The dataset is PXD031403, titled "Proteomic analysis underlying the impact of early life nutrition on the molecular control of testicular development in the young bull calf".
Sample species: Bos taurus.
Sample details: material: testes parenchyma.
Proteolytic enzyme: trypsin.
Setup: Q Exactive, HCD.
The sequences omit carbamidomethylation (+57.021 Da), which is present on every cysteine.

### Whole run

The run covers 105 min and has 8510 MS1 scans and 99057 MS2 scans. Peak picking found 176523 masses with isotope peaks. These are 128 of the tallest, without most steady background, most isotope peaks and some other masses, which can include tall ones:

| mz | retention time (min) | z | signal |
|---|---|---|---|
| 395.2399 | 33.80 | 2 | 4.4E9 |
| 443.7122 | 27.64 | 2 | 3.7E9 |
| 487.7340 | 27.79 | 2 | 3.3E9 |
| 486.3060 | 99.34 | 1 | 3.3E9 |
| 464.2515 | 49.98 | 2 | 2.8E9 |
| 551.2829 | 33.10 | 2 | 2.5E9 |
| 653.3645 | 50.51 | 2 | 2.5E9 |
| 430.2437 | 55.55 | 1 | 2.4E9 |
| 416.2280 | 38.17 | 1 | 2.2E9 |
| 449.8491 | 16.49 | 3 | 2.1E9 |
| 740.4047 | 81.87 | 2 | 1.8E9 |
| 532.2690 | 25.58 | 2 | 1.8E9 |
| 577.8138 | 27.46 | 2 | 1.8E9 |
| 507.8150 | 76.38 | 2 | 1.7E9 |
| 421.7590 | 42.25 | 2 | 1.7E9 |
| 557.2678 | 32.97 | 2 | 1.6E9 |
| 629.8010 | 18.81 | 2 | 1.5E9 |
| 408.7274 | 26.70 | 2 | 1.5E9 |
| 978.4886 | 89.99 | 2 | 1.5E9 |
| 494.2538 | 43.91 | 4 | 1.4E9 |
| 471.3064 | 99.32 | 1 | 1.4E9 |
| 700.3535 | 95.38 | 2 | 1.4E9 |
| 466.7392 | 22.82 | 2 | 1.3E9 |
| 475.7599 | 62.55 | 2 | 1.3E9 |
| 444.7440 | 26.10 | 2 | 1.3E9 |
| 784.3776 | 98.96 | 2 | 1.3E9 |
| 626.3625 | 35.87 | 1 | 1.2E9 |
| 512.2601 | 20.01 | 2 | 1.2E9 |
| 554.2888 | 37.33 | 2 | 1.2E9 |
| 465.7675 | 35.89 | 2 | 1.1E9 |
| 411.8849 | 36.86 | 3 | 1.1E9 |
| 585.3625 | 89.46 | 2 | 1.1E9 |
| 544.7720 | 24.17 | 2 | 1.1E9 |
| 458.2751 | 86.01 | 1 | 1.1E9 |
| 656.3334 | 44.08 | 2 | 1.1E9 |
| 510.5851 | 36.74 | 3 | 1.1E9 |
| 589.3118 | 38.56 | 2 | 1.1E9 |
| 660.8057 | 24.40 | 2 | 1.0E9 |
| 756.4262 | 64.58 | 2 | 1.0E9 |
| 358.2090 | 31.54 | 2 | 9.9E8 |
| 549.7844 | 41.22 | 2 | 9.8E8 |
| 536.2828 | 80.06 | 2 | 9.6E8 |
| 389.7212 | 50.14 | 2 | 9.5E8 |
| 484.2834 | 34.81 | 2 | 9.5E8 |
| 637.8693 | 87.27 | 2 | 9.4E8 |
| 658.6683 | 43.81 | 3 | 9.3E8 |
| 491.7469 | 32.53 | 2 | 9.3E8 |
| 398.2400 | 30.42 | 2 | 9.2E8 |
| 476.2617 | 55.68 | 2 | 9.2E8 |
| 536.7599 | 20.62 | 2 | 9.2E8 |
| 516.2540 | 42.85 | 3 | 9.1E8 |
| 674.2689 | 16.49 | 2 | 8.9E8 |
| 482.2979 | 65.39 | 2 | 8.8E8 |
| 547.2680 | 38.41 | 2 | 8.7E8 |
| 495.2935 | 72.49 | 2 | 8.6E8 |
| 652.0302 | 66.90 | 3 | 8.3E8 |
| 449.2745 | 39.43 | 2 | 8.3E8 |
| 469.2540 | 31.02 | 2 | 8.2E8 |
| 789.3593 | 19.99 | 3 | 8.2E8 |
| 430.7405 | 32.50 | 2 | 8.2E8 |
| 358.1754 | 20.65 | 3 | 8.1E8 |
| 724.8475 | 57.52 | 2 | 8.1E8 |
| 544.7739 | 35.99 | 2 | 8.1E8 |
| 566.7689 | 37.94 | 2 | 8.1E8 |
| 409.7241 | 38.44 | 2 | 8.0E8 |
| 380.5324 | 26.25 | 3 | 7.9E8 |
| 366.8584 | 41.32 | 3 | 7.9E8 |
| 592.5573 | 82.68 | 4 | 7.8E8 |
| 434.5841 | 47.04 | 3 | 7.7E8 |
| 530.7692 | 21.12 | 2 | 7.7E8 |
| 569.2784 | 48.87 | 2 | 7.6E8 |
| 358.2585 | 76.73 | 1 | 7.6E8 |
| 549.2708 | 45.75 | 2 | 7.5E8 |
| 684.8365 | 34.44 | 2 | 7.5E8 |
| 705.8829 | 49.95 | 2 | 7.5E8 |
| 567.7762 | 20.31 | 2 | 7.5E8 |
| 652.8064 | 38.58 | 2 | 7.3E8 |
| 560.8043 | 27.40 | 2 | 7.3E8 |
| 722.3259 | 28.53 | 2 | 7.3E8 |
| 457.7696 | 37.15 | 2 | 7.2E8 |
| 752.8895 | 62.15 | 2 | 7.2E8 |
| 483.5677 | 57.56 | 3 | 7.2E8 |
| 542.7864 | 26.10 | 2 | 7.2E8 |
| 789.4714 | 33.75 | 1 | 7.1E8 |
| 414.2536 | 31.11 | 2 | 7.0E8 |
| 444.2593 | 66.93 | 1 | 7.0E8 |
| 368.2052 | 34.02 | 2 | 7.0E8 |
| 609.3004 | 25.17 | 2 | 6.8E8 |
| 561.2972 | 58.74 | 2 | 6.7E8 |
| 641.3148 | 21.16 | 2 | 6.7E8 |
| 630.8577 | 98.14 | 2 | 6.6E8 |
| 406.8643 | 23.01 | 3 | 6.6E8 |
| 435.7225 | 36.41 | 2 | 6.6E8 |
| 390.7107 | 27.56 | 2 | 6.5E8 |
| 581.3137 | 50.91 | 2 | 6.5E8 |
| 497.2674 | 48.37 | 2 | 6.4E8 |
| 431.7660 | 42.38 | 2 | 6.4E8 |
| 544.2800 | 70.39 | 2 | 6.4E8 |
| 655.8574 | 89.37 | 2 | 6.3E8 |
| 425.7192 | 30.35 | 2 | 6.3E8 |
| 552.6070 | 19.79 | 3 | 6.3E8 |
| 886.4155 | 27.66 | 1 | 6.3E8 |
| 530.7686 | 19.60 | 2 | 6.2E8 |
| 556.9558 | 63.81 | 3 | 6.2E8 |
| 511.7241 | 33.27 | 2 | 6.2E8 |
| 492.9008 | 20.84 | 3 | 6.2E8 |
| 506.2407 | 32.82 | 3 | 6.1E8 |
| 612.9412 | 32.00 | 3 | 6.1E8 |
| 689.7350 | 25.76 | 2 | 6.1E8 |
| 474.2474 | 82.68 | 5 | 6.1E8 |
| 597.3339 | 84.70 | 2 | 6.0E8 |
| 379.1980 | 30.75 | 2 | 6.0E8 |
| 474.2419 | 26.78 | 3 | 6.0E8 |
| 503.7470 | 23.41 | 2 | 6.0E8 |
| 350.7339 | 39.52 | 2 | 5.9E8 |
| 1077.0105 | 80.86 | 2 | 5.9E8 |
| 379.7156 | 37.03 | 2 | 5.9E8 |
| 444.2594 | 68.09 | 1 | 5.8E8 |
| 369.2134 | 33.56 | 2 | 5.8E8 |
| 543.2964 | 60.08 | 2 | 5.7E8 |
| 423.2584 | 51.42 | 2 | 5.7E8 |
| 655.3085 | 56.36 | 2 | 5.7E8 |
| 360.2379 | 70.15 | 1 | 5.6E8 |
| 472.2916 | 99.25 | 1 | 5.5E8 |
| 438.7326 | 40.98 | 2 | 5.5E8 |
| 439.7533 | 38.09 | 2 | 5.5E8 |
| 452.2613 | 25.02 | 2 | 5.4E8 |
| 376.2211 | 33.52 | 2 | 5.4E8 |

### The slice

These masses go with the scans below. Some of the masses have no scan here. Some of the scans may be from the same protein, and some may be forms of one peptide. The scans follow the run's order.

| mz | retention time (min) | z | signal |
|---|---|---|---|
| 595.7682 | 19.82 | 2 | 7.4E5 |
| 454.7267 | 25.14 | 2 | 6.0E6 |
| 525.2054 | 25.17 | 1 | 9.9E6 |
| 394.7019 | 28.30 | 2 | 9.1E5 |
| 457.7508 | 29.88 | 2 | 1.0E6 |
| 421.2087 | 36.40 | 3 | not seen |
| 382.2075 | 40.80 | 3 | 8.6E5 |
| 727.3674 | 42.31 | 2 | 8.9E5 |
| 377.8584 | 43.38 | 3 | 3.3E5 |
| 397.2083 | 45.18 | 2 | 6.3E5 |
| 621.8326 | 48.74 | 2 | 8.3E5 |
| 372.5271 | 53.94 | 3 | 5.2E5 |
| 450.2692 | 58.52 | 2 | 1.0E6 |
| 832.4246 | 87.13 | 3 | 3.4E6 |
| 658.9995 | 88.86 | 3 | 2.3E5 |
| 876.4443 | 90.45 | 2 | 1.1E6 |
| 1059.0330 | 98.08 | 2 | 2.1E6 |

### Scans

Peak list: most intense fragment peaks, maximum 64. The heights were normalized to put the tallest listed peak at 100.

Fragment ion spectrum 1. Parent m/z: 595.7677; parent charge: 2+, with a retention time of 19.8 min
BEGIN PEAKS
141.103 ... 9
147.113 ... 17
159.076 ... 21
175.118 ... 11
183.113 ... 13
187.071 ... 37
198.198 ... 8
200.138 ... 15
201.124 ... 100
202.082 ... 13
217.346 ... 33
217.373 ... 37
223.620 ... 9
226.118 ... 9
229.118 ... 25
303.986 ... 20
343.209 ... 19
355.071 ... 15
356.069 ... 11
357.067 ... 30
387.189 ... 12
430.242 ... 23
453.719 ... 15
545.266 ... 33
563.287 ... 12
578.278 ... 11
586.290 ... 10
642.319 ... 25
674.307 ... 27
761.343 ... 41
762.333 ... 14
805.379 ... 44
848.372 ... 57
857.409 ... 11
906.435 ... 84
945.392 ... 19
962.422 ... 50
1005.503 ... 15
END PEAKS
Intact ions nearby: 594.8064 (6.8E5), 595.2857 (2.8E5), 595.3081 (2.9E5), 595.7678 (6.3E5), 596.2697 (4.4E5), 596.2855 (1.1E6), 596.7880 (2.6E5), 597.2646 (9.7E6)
Annotation: y1 (175.12) | y3 (343.21) | y4 (430.24) | y5 (545.27) | y6 (674.31) | y7 (761.34) | y8 (848.37) | y9 (962.42) | b2 (229.12) | b9 (945.39) | a2 (201.12) | int NS (202.08)
Top candidate: DLNSSEDSPAR (secure, 99%)
Source protein: Leucine zipper protein 1 (LUZP1, A0A3Q1LIG4)

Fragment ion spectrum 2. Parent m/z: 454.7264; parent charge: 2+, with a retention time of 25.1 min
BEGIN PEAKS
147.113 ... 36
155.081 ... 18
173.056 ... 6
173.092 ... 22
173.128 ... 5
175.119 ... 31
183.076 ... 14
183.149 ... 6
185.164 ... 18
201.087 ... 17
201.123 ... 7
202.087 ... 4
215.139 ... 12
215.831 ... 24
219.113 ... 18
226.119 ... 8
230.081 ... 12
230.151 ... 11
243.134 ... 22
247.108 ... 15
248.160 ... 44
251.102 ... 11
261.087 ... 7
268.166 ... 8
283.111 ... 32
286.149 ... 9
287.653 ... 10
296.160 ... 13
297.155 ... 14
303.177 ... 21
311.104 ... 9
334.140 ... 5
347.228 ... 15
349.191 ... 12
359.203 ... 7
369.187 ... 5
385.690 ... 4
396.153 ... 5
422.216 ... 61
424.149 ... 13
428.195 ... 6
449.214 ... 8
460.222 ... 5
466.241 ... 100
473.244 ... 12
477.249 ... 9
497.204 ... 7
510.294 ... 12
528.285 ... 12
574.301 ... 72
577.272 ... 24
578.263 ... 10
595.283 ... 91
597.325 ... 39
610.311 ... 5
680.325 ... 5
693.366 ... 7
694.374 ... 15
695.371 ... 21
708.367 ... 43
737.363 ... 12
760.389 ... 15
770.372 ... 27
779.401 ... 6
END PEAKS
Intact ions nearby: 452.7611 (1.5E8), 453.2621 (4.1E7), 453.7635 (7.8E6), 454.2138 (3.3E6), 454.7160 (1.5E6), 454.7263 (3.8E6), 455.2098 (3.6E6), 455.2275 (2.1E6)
Annotation: y1 (175.12) | y2 (303.18) | y3 (466.24) | y4 (595.28) | y5 (708.37) | y6 (779.40) | b2 (201.09) | y2-NH3 (286.15) | y3-NH3 (449.21) | y4-H2O (577.27) | b2-H2O (183.08) | b3-H2O (296.16) | a2 (173.09)
Top candidate: EALEYQR (secure, 99%)
Source protein: SWI/SNF related, matrix associated, actin dependent regulator of chromatin subfamily c member 2 (SMARCC2, F1N4N6)
Apparently also in the isolation window: M[+15.9949]YSYVTK (2+), giving y1 (147.11) | y2 (248.16) | b2 (311.10) | y3 (347.23) | y4 (510.29) | y5 (597.33) | y6 (760.39)

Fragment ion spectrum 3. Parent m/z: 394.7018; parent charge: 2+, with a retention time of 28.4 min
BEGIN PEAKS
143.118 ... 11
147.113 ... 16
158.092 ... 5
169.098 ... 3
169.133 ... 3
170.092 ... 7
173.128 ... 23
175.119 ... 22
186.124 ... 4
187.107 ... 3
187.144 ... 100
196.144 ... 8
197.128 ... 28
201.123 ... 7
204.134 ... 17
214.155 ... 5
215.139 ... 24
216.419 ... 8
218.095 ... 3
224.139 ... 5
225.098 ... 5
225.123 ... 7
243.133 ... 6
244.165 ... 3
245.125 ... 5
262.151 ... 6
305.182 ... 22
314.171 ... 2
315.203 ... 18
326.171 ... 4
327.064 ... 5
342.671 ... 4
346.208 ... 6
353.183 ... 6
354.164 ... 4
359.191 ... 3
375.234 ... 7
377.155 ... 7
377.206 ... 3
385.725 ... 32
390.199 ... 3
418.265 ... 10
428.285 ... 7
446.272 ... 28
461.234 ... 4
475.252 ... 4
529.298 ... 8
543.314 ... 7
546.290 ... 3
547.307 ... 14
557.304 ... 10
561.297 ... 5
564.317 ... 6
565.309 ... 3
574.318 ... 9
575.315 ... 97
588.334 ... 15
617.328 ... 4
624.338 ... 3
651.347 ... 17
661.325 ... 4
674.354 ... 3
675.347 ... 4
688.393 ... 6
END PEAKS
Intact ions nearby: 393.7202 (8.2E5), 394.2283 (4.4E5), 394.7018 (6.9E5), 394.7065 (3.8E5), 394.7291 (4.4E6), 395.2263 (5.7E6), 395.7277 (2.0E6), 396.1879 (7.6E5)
Annotation: y1 (147.11) | y3 (315.20) | y4 (428.29) | y5 (543.31) | y6 (674.35) | y2-NH3 (201.12) | a2 (218.10)
Top candidate: NMDIPAK (probable, 90%)
Source protein: RNA-binding protein RO60 (RO60, F1MIZ7)

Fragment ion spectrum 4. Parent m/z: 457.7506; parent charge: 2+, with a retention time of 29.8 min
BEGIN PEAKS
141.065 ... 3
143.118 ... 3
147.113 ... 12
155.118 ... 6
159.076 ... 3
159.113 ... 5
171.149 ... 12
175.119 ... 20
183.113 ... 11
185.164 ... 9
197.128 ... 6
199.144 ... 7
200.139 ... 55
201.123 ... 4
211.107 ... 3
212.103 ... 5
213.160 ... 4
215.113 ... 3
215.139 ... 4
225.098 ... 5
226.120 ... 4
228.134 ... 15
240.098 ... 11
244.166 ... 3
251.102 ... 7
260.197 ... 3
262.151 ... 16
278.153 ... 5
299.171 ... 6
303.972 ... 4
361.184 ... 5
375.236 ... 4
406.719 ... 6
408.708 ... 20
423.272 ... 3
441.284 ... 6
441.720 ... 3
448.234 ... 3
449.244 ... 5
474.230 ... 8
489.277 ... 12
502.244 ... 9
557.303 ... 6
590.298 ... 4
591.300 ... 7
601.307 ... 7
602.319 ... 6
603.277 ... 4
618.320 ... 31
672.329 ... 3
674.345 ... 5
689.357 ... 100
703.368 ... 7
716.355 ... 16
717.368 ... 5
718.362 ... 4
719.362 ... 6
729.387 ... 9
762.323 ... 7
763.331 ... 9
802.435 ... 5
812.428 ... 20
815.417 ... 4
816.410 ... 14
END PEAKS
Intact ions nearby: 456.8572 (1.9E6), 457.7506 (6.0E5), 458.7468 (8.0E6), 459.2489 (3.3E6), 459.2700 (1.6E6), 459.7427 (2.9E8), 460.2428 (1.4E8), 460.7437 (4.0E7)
Annotation: y1 (175.12) | y2 (262.15) | y4 (474.23) | y5 (603.28) | y6 (716.36) | b2 (199.14) | a2 (171.15)
Top candidate: VVLEPDSR (probable, 90%)
Source protein: RNA-binding protein 27 (RBM27, A0A3Q1NNK5)
Apparently also in the isolation window: NLAENISR (2+), giving b2 (228.13) | b3 (299.17) | y3 (375.24) | y4 (489.28) | y5 (618.32) | y6 (689.36)

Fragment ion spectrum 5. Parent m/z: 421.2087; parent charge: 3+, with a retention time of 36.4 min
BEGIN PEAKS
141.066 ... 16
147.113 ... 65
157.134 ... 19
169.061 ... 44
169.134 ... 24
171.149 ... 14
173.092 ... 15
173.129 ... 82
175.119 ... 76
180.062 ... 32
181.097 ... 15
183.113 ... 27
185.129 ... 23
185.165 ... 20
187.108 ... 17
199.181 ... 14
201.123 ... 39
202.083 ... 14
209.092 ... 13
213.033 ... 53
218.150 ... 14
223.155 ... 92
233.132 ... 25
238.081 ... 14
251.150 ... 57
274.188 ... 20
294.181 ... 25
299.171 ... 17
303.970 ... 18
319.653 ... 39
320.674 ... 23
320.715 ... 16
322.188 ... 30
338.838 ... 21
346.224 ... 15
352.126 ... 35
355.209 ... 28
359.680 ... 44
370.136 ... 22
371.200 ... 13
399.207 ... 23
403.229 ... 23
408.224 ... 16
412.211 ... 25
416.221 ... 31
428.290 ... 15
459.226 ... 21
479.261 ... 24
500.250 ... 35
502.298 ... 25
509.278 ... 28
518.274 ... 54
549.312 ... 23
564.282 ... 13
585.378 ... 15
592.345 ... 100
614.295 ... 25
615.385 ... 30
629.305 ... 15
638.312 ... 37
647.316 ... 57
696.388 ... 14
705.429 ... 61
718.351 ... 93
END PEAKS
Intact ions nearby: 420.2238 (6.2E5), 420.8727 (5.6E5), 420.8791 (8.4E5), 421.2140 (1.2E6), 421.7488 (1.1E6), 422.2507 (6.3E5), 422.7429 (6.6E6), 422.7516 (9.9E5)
Annotation: -
Top candidate: no peptide assigned

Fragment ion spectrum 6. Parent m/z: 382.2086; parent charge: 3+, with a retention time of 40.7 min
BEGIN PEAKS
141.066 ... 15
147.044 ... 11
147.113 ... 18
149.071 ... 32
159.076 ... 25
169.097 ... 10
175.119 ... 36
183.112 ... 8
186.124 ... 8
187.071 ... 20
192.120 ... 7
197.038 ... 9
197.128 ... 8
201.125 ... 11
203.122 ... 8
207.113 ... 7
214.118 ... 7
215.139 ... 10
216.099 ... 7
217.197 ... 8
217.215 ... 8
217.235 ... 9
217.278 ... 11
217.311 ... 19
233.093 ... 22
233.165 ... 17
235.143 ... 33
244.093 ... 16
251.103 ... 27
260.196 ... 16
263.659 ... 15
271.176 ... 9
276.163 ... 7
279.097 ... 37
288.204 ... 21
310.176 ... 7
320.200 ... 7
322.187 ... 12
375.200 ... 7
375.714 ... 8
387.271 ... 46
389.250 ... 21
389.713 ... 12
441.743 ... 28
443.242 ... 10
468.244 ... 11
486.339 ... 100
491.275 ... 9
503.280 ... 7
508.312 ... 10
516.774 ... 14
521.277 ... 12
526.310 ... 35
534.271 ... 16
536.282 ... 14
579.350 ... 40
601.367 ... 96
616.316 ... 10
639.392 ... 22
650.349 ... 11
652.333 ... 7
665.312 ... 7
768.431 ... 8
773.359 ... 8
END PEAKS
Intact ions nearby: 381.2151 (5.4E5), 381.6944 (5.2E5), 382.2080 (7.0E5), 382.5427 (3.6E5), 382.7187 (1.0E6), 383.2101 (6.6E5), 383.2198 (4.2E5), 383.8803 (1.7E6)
Annotation: y1 (175.12) | y2 (276.16) | y3 (389.25) | y4 (526.31) | y4 2+ (263.66) | y5 (639.39) | y5 2+ (320.20) | y6 (768.43) | y7 2+ (441.74) | y8 2+ (491.28) | y3-H2O 2+ (186.12) | y6-H2O 2+ (375.71) | a2 (235.14)
Top candidate: YVNELHLTR (secure, 99%)
Source protein: Mast/stem cell growth factor receptor Kit (KIT, P43481)

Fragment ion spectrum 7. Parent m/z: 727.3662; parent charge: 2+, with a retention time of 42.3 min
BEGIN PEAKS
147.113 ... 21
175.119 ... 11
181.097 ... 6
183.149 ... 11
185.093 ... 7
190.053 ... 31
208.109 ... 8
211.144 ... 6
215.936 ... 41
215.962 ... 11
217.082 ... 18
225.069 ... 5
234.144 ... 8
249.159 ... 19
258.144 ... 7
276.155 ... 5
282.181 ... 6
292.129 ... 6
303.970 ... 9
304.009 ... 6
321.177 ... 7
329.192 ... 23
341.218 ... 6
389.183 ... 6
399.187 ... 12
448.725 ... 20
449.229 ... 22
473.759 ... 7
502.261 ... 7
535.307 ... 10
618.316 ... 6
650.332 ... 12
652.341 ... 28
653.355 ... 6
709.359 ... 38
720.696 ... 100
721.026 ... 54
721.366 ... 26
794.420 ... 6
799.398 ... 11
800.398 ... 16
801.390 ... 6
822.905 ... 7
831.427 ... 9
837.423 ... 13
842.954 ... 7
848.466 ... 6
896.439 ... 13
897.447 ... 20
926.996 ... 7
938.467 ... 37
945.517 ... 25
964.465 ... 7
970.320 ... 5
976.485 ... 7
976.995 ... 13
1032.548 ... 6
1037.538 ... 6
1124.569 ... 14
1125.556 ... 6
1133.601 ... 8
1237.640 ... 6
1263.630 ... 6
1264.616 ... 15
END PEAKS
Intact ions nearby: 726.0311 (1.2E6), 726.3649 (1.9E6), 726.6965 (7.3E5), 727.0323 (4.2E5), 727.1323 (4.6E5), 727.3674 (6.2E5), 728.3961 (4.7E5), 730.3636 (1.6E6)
Annotation: y1 (175.12) | y3 (329.19) | y6 (652.34) | y7 (709.36) | y8 (837.42) | y9 (938.47) | y10 (1037.54) | y11 (1124.57) | y12 (1237.64) | b2 (217.08) | b4-H2O (399.19)
Top candidate: SELSVTQGPPEPGR (secure, 99%)
Source protein: Leucine zipper protein 1 (LUZP1, A0A3Q1LIG4)

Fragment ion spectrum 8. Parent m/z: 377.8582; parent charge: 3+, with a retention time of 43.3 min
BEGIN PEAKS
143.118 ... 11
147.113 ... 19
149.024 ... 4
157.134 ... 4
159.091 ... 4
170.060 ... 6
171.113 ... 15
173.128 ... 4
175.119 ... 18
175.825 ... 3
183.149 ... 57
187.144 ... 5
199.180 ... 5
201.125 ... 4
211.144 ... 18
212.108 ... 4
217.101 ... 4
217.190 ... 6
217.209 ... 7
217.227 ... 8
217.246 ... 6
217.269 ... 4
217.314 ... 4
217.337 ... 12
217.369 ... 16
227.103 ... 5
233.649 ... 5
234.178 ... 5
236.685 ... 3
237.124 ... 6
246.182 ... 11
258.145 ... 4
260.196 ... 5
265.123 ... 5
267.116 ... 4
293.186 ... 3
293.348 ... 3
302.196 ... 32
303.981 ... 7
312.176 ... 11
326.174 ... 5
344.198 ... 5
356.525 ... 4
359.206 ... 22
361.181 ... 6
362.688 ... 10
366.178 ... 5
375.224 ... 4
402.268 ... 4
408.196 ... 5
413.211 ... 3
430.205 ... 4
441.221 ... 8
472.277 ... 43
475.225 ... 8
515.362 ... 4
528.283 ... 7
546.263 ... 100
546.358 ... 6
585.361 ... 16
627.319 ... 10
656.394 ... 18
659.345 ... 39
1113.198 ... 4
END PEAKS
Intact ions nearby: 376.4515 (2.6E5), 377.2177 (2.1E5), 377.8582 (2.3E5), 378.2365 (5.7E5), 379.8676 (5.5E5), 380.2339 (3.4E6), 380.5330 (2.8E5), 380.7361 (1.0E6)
Annotation: y1 (175.12) | y2 (312.18) | y3 (441.22) | y5 (627.32) | y6 2+ (362.69) | b3 (408.20) | y3-H2O 2+ (212.11) | b3-CH4SO (344.20) | b5-CH4SO (528.28) | a2 (267.12) | p-CH4SO 3+ (356.53)
Top candidate: M[+15.9949]FLPSVEHR (probable, 90%)
Source protein: Exosome complex component 10 (EXOSC10, E1BMZ5)
Apparently also in the isolation window: VAIPEVK (2+), giving y1 (147.11) | b2 (171.11) | y2 (246.18) | y3 (375.22) | y4 (472.28) | y5 (585.36) | y6 (656.39)

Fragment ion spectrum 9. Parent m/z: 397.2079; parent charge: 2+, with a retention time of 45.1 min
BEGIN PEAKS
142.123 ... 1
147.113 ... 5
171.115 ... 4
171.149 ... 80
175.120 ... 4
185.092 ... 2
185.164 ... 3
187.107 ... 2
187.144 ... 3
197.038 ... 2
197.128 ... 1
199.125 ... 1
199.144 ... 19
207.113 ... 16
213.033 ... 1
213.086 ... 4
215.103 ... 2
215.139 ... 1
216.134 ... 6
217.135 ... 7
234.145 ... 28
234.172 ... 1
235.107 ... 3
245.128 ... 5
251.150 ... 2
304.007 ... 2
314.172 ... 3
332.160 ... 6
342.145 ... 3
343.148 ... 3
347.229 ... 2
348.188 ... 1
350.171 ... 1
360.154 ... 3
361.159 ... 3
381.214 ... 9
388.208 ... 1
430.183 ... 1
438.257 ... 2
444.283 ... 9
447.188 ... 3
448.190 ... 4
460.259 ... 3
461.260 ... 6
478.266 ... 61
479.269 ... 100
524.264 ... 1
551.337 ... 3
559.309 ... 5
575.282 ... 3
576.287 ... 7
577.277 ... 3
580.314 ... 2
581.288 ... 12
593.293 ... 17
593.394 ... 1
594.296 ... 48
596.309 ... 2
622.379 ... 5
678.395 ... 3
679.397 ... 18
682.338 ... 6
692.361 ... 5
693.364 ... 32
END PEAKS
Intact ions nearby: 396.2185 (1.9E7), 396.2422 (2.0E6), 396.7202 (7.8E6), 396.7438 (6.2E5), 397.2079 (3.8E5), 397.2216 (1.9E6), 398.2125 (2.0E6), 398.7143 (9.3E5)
Annotation: y1 (147.11) | y2 (234.15) | y3 (347.23) | y4 (444.28) | y5 (559.31) | b2 (235.11) | b4 (447.19) | y2-H2O (216.13) | a2 (207.11)
Top candidate: SFDPLSK (probable, 90%)
Source protein: Death-inducer obliterator 1 (DIDO1, E1BCR2)
Apparently also in the isolation window: VVDPFSK (2+), giving b2 (199.14) | b3 (314.17) | y3 (381.21) | y4 (478.27) | y5 (593.29) | y6 (692.36)

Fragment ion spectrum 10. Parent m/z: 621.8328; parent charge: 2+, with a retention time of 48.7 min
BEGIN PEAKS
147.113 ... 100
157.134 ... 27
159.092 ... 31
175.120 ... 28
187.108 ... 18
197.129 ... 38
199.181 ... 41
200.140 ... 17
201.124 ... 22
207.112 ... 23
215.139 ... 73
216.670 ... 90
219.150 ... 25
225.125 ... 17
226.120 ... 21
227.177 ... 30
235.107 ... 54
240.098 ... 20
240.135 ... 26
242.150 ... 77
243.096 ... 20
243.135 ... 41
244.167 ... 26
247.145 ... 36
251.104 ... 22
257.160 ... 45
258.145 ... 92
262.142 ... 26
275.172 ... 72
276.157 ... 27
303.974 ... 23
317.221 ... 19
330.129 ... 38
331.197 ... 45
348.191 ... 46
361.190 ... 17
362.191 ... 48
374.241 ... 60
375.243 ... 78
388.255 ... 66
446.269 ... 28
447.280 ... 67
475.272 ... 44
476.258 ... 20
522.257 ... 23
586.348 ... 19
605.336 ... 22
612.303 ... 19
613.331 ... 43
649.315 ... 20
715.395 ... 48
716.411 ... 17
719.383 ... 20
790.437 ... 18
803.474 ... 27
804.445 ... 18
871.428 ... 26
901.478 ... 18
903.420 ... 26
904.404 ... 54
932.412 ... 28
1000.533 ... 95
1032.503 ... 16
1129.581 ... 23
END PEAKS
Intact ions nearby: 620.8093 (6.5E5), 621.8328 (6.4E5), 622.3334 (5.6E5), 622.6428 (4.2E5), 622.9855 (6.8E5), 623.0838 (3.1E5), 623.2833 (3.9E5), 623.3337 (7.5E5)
Annotation: y1 (147.11) | y3 (331.20) | y7 (715.40) | y10 (1000.53) | y11 (1129.58) | b2 (243.14) | b2-H2O (225.13) | a2 (215.14) | p-NH3 2+ (613.33) | int GIS-H2O (240.14) | int GIS (258.15)
Top candidate: IEDGISSPLPSK (probable, 90%)
Source protein: Leucine zipper protein 1 (LUZP1, A0A3Q1LIG4)

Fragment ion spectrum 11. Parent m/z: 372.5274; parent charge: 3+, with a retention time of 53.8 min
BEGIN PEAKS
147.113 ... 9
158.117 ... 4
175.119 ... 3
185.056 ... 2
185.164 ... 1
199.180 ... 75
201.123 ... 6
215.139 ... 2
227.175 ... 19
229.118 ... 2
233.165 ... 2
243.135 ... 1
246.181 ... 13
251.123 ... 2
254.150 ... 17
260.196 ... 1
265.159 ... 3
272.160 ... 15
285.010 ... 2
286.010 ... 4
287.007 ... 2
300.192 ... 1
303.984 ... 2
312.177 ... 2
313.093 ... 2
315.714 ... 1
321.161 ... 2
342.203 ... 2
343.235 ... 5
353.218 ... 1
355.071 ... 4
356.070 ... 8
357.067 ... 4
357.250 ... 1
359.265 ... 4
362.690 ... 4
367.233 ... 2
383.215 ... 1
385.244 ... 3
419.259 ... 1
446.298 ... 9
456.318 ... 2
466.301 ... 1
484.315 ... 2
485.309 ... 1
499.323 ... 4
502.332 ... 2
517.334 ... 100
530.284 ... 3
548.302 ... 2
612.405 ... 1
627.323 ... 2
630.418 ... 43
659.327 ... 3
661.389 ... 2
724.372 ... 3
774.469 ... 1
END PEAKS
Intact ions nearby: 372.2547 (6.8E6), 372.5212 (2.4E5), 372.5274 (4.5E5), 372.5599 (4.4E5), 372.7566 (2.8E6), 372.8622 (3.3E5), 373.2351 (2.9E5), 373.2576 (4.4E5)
Relative to scan 8, this peptide measures about 15.99 Da lighter. The peaks in common include scan 8's y1, y2, y5 and y6 2+.
Annotation: y1 (175.12) | y2 (312.18) | y5 (627.32) | y6 (724.37) | y6 2+ (362.69) | a2 (251.12)
Top candidate: MFLPSVEHR (probable, 90%)
Source protein: Exosome complex component 10 (EXOSC10, E1BMZ5)
Apparently also in the isolation window: ILDLIESGKK (3+), giving y1 (147.11) | b2 (227.18) | b3 (342.20) | y4 (419.26) | y5 (548.30) | y6 (661.39) | y7 (774.47)

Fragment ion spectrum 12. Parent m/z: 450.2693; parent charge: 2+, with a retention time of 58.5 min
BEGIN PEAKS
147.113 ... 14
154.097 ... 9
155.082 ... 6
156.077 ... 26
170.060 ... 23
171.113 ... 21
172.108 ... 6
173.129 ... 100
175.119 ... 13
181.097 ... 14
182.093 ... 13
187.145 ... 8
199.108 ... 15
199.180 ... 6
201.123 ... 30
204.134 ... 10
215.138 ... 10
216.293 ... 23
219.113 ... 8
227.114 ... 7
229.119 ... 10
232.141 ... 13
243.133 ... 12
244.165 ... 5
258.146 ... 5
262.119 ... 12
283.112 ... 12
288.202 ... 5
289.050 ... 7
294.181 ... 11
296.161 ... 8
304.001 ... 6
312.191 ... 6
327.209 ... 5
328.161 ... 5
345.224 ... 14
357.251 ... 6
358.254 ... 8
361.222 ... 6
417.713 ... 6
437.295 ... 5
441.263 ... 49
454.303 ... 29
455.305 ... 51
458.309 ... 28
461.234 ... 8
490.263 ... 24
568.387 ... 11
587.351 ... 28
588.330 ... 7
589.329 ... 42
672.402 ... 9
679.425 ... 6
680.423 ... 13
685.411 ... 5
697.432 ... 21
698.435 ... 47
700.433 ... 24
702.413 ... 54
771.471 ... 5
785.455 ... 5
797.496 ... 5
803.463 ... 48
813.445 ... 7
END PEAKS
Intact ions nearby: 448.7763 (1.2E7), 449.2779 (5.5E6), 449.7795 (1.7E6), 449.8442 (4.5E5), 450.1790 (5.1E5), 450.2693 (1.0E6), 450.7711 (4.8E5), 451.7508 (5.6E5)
Annotation: y1 (175.12) | y2 (232.14) | y3 (345.22) | y4 (458.31) | y5 (587.35) | y5 2+ (294.18) | y6 (700.43) | y7 (771.47) | b2-H2O (182.09) | b3-NH3 (296.16) | a2 (172.11) | p-H2O 2+ (441.26)
Top candidate: QALELLGR (secure, 99%)
Source protein: Phosphatidylinositol 3-kinase catalytic subunit type 3 (PIK3C3, A0AAA9THW9)

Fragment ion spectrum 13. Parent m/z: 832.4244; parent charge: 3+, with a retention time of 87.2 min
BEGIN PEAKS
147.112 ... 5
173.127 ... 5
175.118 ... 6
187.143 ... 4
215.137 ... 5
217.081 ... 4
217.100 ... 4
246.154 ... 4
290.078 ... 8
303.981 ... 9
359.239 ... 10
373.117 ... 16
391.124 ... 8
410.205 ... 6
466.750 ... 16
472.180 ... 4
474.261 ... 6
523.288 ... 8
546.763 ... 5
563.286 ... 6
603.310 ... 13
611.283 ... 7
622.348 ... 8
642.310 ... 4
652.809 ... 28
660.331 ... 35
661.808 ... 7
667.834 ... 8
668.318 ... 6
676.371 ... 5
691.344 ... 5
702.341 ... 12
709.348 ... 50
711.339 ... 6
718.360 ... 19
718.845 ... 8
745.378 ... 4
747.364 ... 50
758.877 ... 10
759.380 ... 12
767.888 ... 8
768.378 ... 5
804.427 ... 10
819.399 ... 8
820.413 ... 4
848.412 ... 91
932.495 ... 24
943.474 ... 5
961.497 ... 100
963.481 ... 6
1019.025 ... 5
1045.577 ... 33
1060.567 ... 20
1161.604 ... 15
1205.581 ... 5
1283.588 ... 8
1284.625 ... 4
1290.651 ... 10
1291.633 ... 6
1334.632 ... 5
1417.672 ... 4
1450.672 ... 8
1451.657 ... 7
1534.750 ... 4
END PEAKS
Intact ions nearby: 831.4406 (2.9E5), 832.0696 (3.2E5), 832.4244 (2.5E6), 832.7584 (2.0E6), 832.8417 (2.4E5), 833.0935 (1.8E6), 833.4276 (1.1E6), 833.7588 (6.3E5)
Annotation: y1 (175.12) | y2 (246.15) | y3 (359.24) | y4 (474.26) | y5 (603.31) | y6 (660.33) | y7 (747.36) | y8 (848.41) | y9 (961.50) | y10 (1060.57) | y11 (1161.60) | y12 (1290.65) | y13 (1450.67) | b5 (563.29) | b6 (676.37) | b7 (804.43) | b8 (932.50) | b8 2+ (466.75) | b9 (1045.58) | b9 2+ (523.29) | b11 (1334.63) | b11 2+ (667.83) | b12 2+ (718.36) | b13 (1534.75) | b13 2+ (767.89) | y6-H2O (642.31) | y9-H2O (943.47) | b12-H2O (1417.67) | b12-H2O 2+ (709.35) | b13-H2O 2+ (758.88) | b13-NH3 2+ (759.38) | int LT-CO (187.14) | int LT (215.14) | int CE (290.08) | int CET-H2O (373.12) | int CET (391.12)
Top candidate: IPQSHIQQICETVLTSGEDLAR (secure, 99%)
Source protein: Glutathione S-transferase LANCL1 (LANCL1, F1MVX2)

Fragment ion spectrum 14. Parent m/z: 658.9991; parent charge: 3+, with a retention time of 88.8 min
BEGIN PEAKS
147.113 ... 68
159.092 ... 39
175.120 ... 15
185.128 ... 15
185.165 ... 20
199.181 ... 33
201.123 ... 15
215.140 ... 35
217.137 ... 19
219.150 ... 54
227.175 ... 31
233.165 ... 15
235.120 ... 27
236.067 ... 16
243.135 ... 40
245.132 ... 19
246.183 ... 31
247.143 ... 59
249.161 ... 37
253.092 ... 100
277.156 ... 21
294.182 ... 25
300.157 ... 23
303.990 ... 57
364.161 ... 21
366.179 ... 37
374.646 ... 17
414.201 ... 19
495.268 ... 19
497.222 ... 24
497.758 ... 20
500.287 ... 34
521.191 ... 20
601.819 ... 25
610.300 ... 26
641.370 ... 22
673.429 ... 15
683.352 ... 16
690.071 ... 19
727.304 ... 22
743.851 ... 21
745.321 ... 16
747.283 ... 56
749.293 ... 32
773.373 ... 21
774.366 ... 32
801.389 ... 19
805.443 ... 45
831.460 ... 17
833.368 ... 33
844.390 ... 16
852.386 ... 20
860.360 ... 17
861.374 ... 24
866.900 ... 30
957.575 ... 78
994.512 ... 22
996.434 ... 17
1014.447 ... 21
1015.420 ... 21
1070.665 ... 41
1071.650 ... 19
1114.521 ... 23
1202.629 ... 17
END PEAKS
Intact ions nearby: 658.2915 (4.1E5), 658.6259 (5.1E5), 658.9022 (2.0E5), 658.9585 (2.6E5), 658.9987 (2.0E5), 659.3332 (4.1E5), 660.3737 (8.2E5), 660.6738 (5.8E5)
Annotation: y1 (147.11) | y2 (246.18) | y7 (805.44) | y10 (1202.63) | y10 2+ (601.82) | y11 2+ (683.35) | b2 (253.09) | b3 (366.18) | b4 (497.22) | b5 (610.30) | b6 (773.37)
Top candidate: DHLMLYPYHLSDIMVK (secure, 99%)
Source protein: Family with sequence similarity 91 member A1 (FAM91A1, A0AAA9TVP9)
Apparently also in the isolation window: HYDLESVPMTWDPIDR (3+), giving y1 (175.12) | y4 (500.29) | b6 (745.32) | y6 (801.39) | b7 (844.39)

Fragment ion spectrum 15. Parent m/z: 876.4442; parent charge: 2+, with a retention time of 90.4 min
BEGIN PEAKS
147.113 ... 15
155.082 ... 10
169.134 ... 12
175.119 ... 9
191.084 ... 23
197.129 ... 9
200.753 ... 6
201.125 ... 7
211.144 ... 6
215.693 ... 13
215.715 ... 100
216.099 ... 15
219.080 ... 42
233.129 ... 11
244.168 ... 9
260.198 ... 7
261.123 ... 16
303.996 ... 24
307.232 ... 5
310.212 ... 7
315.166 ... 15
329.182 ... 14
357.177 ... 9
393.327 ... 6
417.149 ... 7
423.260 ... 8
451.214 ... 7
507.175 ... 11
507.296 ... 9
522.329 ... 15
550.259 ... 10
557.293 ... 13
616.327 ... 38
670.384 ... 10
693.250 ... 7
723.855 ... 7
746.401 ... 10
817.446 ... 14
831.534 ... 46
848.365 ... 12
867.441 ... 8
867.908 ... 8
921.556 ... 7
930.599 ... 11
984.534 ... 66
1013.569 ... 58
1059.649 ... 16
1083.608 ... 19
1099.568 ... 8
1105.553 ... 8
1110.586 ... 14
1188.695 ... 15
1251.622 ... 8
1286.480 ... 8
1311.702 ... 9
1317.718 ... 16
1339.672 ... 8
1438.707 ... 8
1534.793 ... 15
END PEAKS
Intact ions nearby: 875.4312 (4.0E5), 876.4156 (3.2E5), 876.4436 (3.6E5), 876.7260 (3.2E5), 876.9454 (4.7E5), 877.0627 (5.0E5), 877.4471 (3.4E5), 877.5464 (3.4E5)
Annotation: y1 (147.11) | y2 (260.20) | y3 (423.26) | y4 (522.33) | y7 (831.53) | y8 (930.60) | y9 (1059.65) | y10 (1188.70) | y11 (1317.72) | b2 (219.08) | b6 (693.25) | b2-CH4SO (155.08) | b4-H2O (417.15) | a2 (191.08) | p-H2O 2+ (867.44) | int VPL (310.21)
Top candidate: M[+15.9949]ASEEEEVPLVVYLK (secure, 99%)
Source protein: Synaptopodin (SYNPO, E1BA93)

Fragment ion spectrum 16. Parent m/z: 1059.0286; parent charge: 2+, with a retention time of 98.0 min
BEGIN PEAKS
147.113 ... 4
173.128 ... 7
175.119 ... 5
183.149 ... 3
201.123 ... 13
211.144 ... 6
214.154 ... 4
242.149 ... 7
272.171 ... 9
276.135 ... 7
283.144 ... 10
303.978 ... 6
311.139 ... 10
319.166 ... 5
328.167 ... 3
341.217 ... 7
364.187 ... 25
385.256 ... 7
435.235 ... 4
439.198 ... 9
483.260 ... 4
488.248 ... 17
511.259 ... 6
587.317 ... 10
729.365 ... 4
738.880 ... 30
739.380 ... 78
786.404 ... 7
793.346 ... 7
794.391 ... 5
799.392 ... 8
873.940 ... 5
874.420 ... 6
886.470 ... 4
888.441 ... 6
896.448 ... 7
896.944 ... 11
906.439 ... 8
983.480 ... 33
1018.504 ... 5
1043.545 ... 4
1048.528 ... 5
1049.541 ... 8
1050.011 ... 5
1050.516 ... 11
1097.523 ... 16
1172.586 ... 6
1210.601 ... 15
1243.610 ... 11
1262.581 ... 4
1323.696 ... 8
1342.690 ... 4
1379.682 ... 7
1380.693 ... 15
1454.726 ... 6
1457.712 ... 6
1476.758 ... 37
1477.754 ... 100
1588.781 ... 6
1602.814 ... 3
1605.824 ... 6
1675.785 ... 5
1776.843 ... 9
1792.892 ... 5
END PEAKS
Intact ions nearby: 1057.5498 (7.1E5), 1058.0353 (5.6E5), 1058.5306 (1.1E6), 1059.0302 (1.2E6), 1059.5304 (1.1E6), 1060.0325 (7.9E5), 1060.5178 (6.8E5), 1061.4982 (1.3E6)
Annotation: y1 (175.12) | y2 (272.17) | y3 (435.24) | y5 (729.37) | y8 (1043.55) | y9 (1172.59) | y10 (1243.61) | y11 (1342.69) | y12 (1457.71) | y14 (1675.79) | y15 (1776.84) | b2 (242.15) | b3 (341.22) | b8 (874.42) | a2 (214.15) | p-H2O 2+ (1050.01) | p-NH3 2+ (1050.52)
Top candidate: QLVTSMDVAETNVFFYPR (probable, 90%)
Source protein: SEC24 homolog C, COPII coat complex component (SEC24C, E1BIU0)
Apparently also in the isolation window: AGLSDAFMILNPSPDVPESR (2+), giving y4 (488.25) | y5 (587.32) | y7 (799.39) | b9 (906.44) | y9 (983.48) | y10 (1097.52) | y11 (1210.60) | y12 (1323.70) | y13 (1454.73)

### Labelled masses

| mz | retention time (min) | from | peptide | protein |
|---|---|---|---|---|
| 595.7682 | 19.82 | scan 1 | DLNSSEDSPAR | LUZP1 |
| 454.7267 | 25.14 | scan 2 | EALEYQR | SMARCC2 |
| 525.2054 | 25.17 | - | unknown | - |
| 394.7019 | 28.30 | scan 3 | NMDIPAK | RO60 |
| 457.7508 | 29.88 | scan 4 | VVLEPDSR | RBM27 |
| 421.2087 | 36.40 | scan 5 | unknown | - |
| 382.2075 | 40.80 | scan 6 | YVNELHLTR | KIT |
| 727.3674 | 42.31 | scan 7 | SELSVTQGPPEPGR | LUZP1 |
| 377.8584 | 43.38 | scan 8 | M[+15.9949]FLPSVEHR | EXOSC10 |
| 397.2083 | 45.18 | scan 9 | SFDPLSK | DIDO1 |
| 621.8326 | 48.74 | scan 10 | IEDGISSPLPSK | LUZP1 |
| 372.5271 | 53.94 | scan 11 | MFLPSVEHR | EXOSC10 |
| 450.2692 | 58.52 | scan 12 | QALELLGR | PIK3C3 |
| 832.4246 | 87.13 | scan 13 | IPQSHIQQICETVLTSGEDLAR | LANCL1 |
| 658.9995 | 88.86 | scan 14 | DHLMLYPYHLSDIMVK | FAM91A1 |
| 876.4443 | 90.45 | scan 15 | M[+15.9949]ASEEEEVPLVVYLK | SYNPO |
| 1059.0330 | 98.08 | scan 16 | QLVTSMDVAETNVFFYPR | SEC24C |

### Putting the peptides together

- Scans 1, 7 and 10: 3 peptides of Leucine zipper protein 1 (LUZP1, A0A3Q1LIG4). These scans cover residues 243-254, 928-938 and 1009-1022 of its 1039 residues.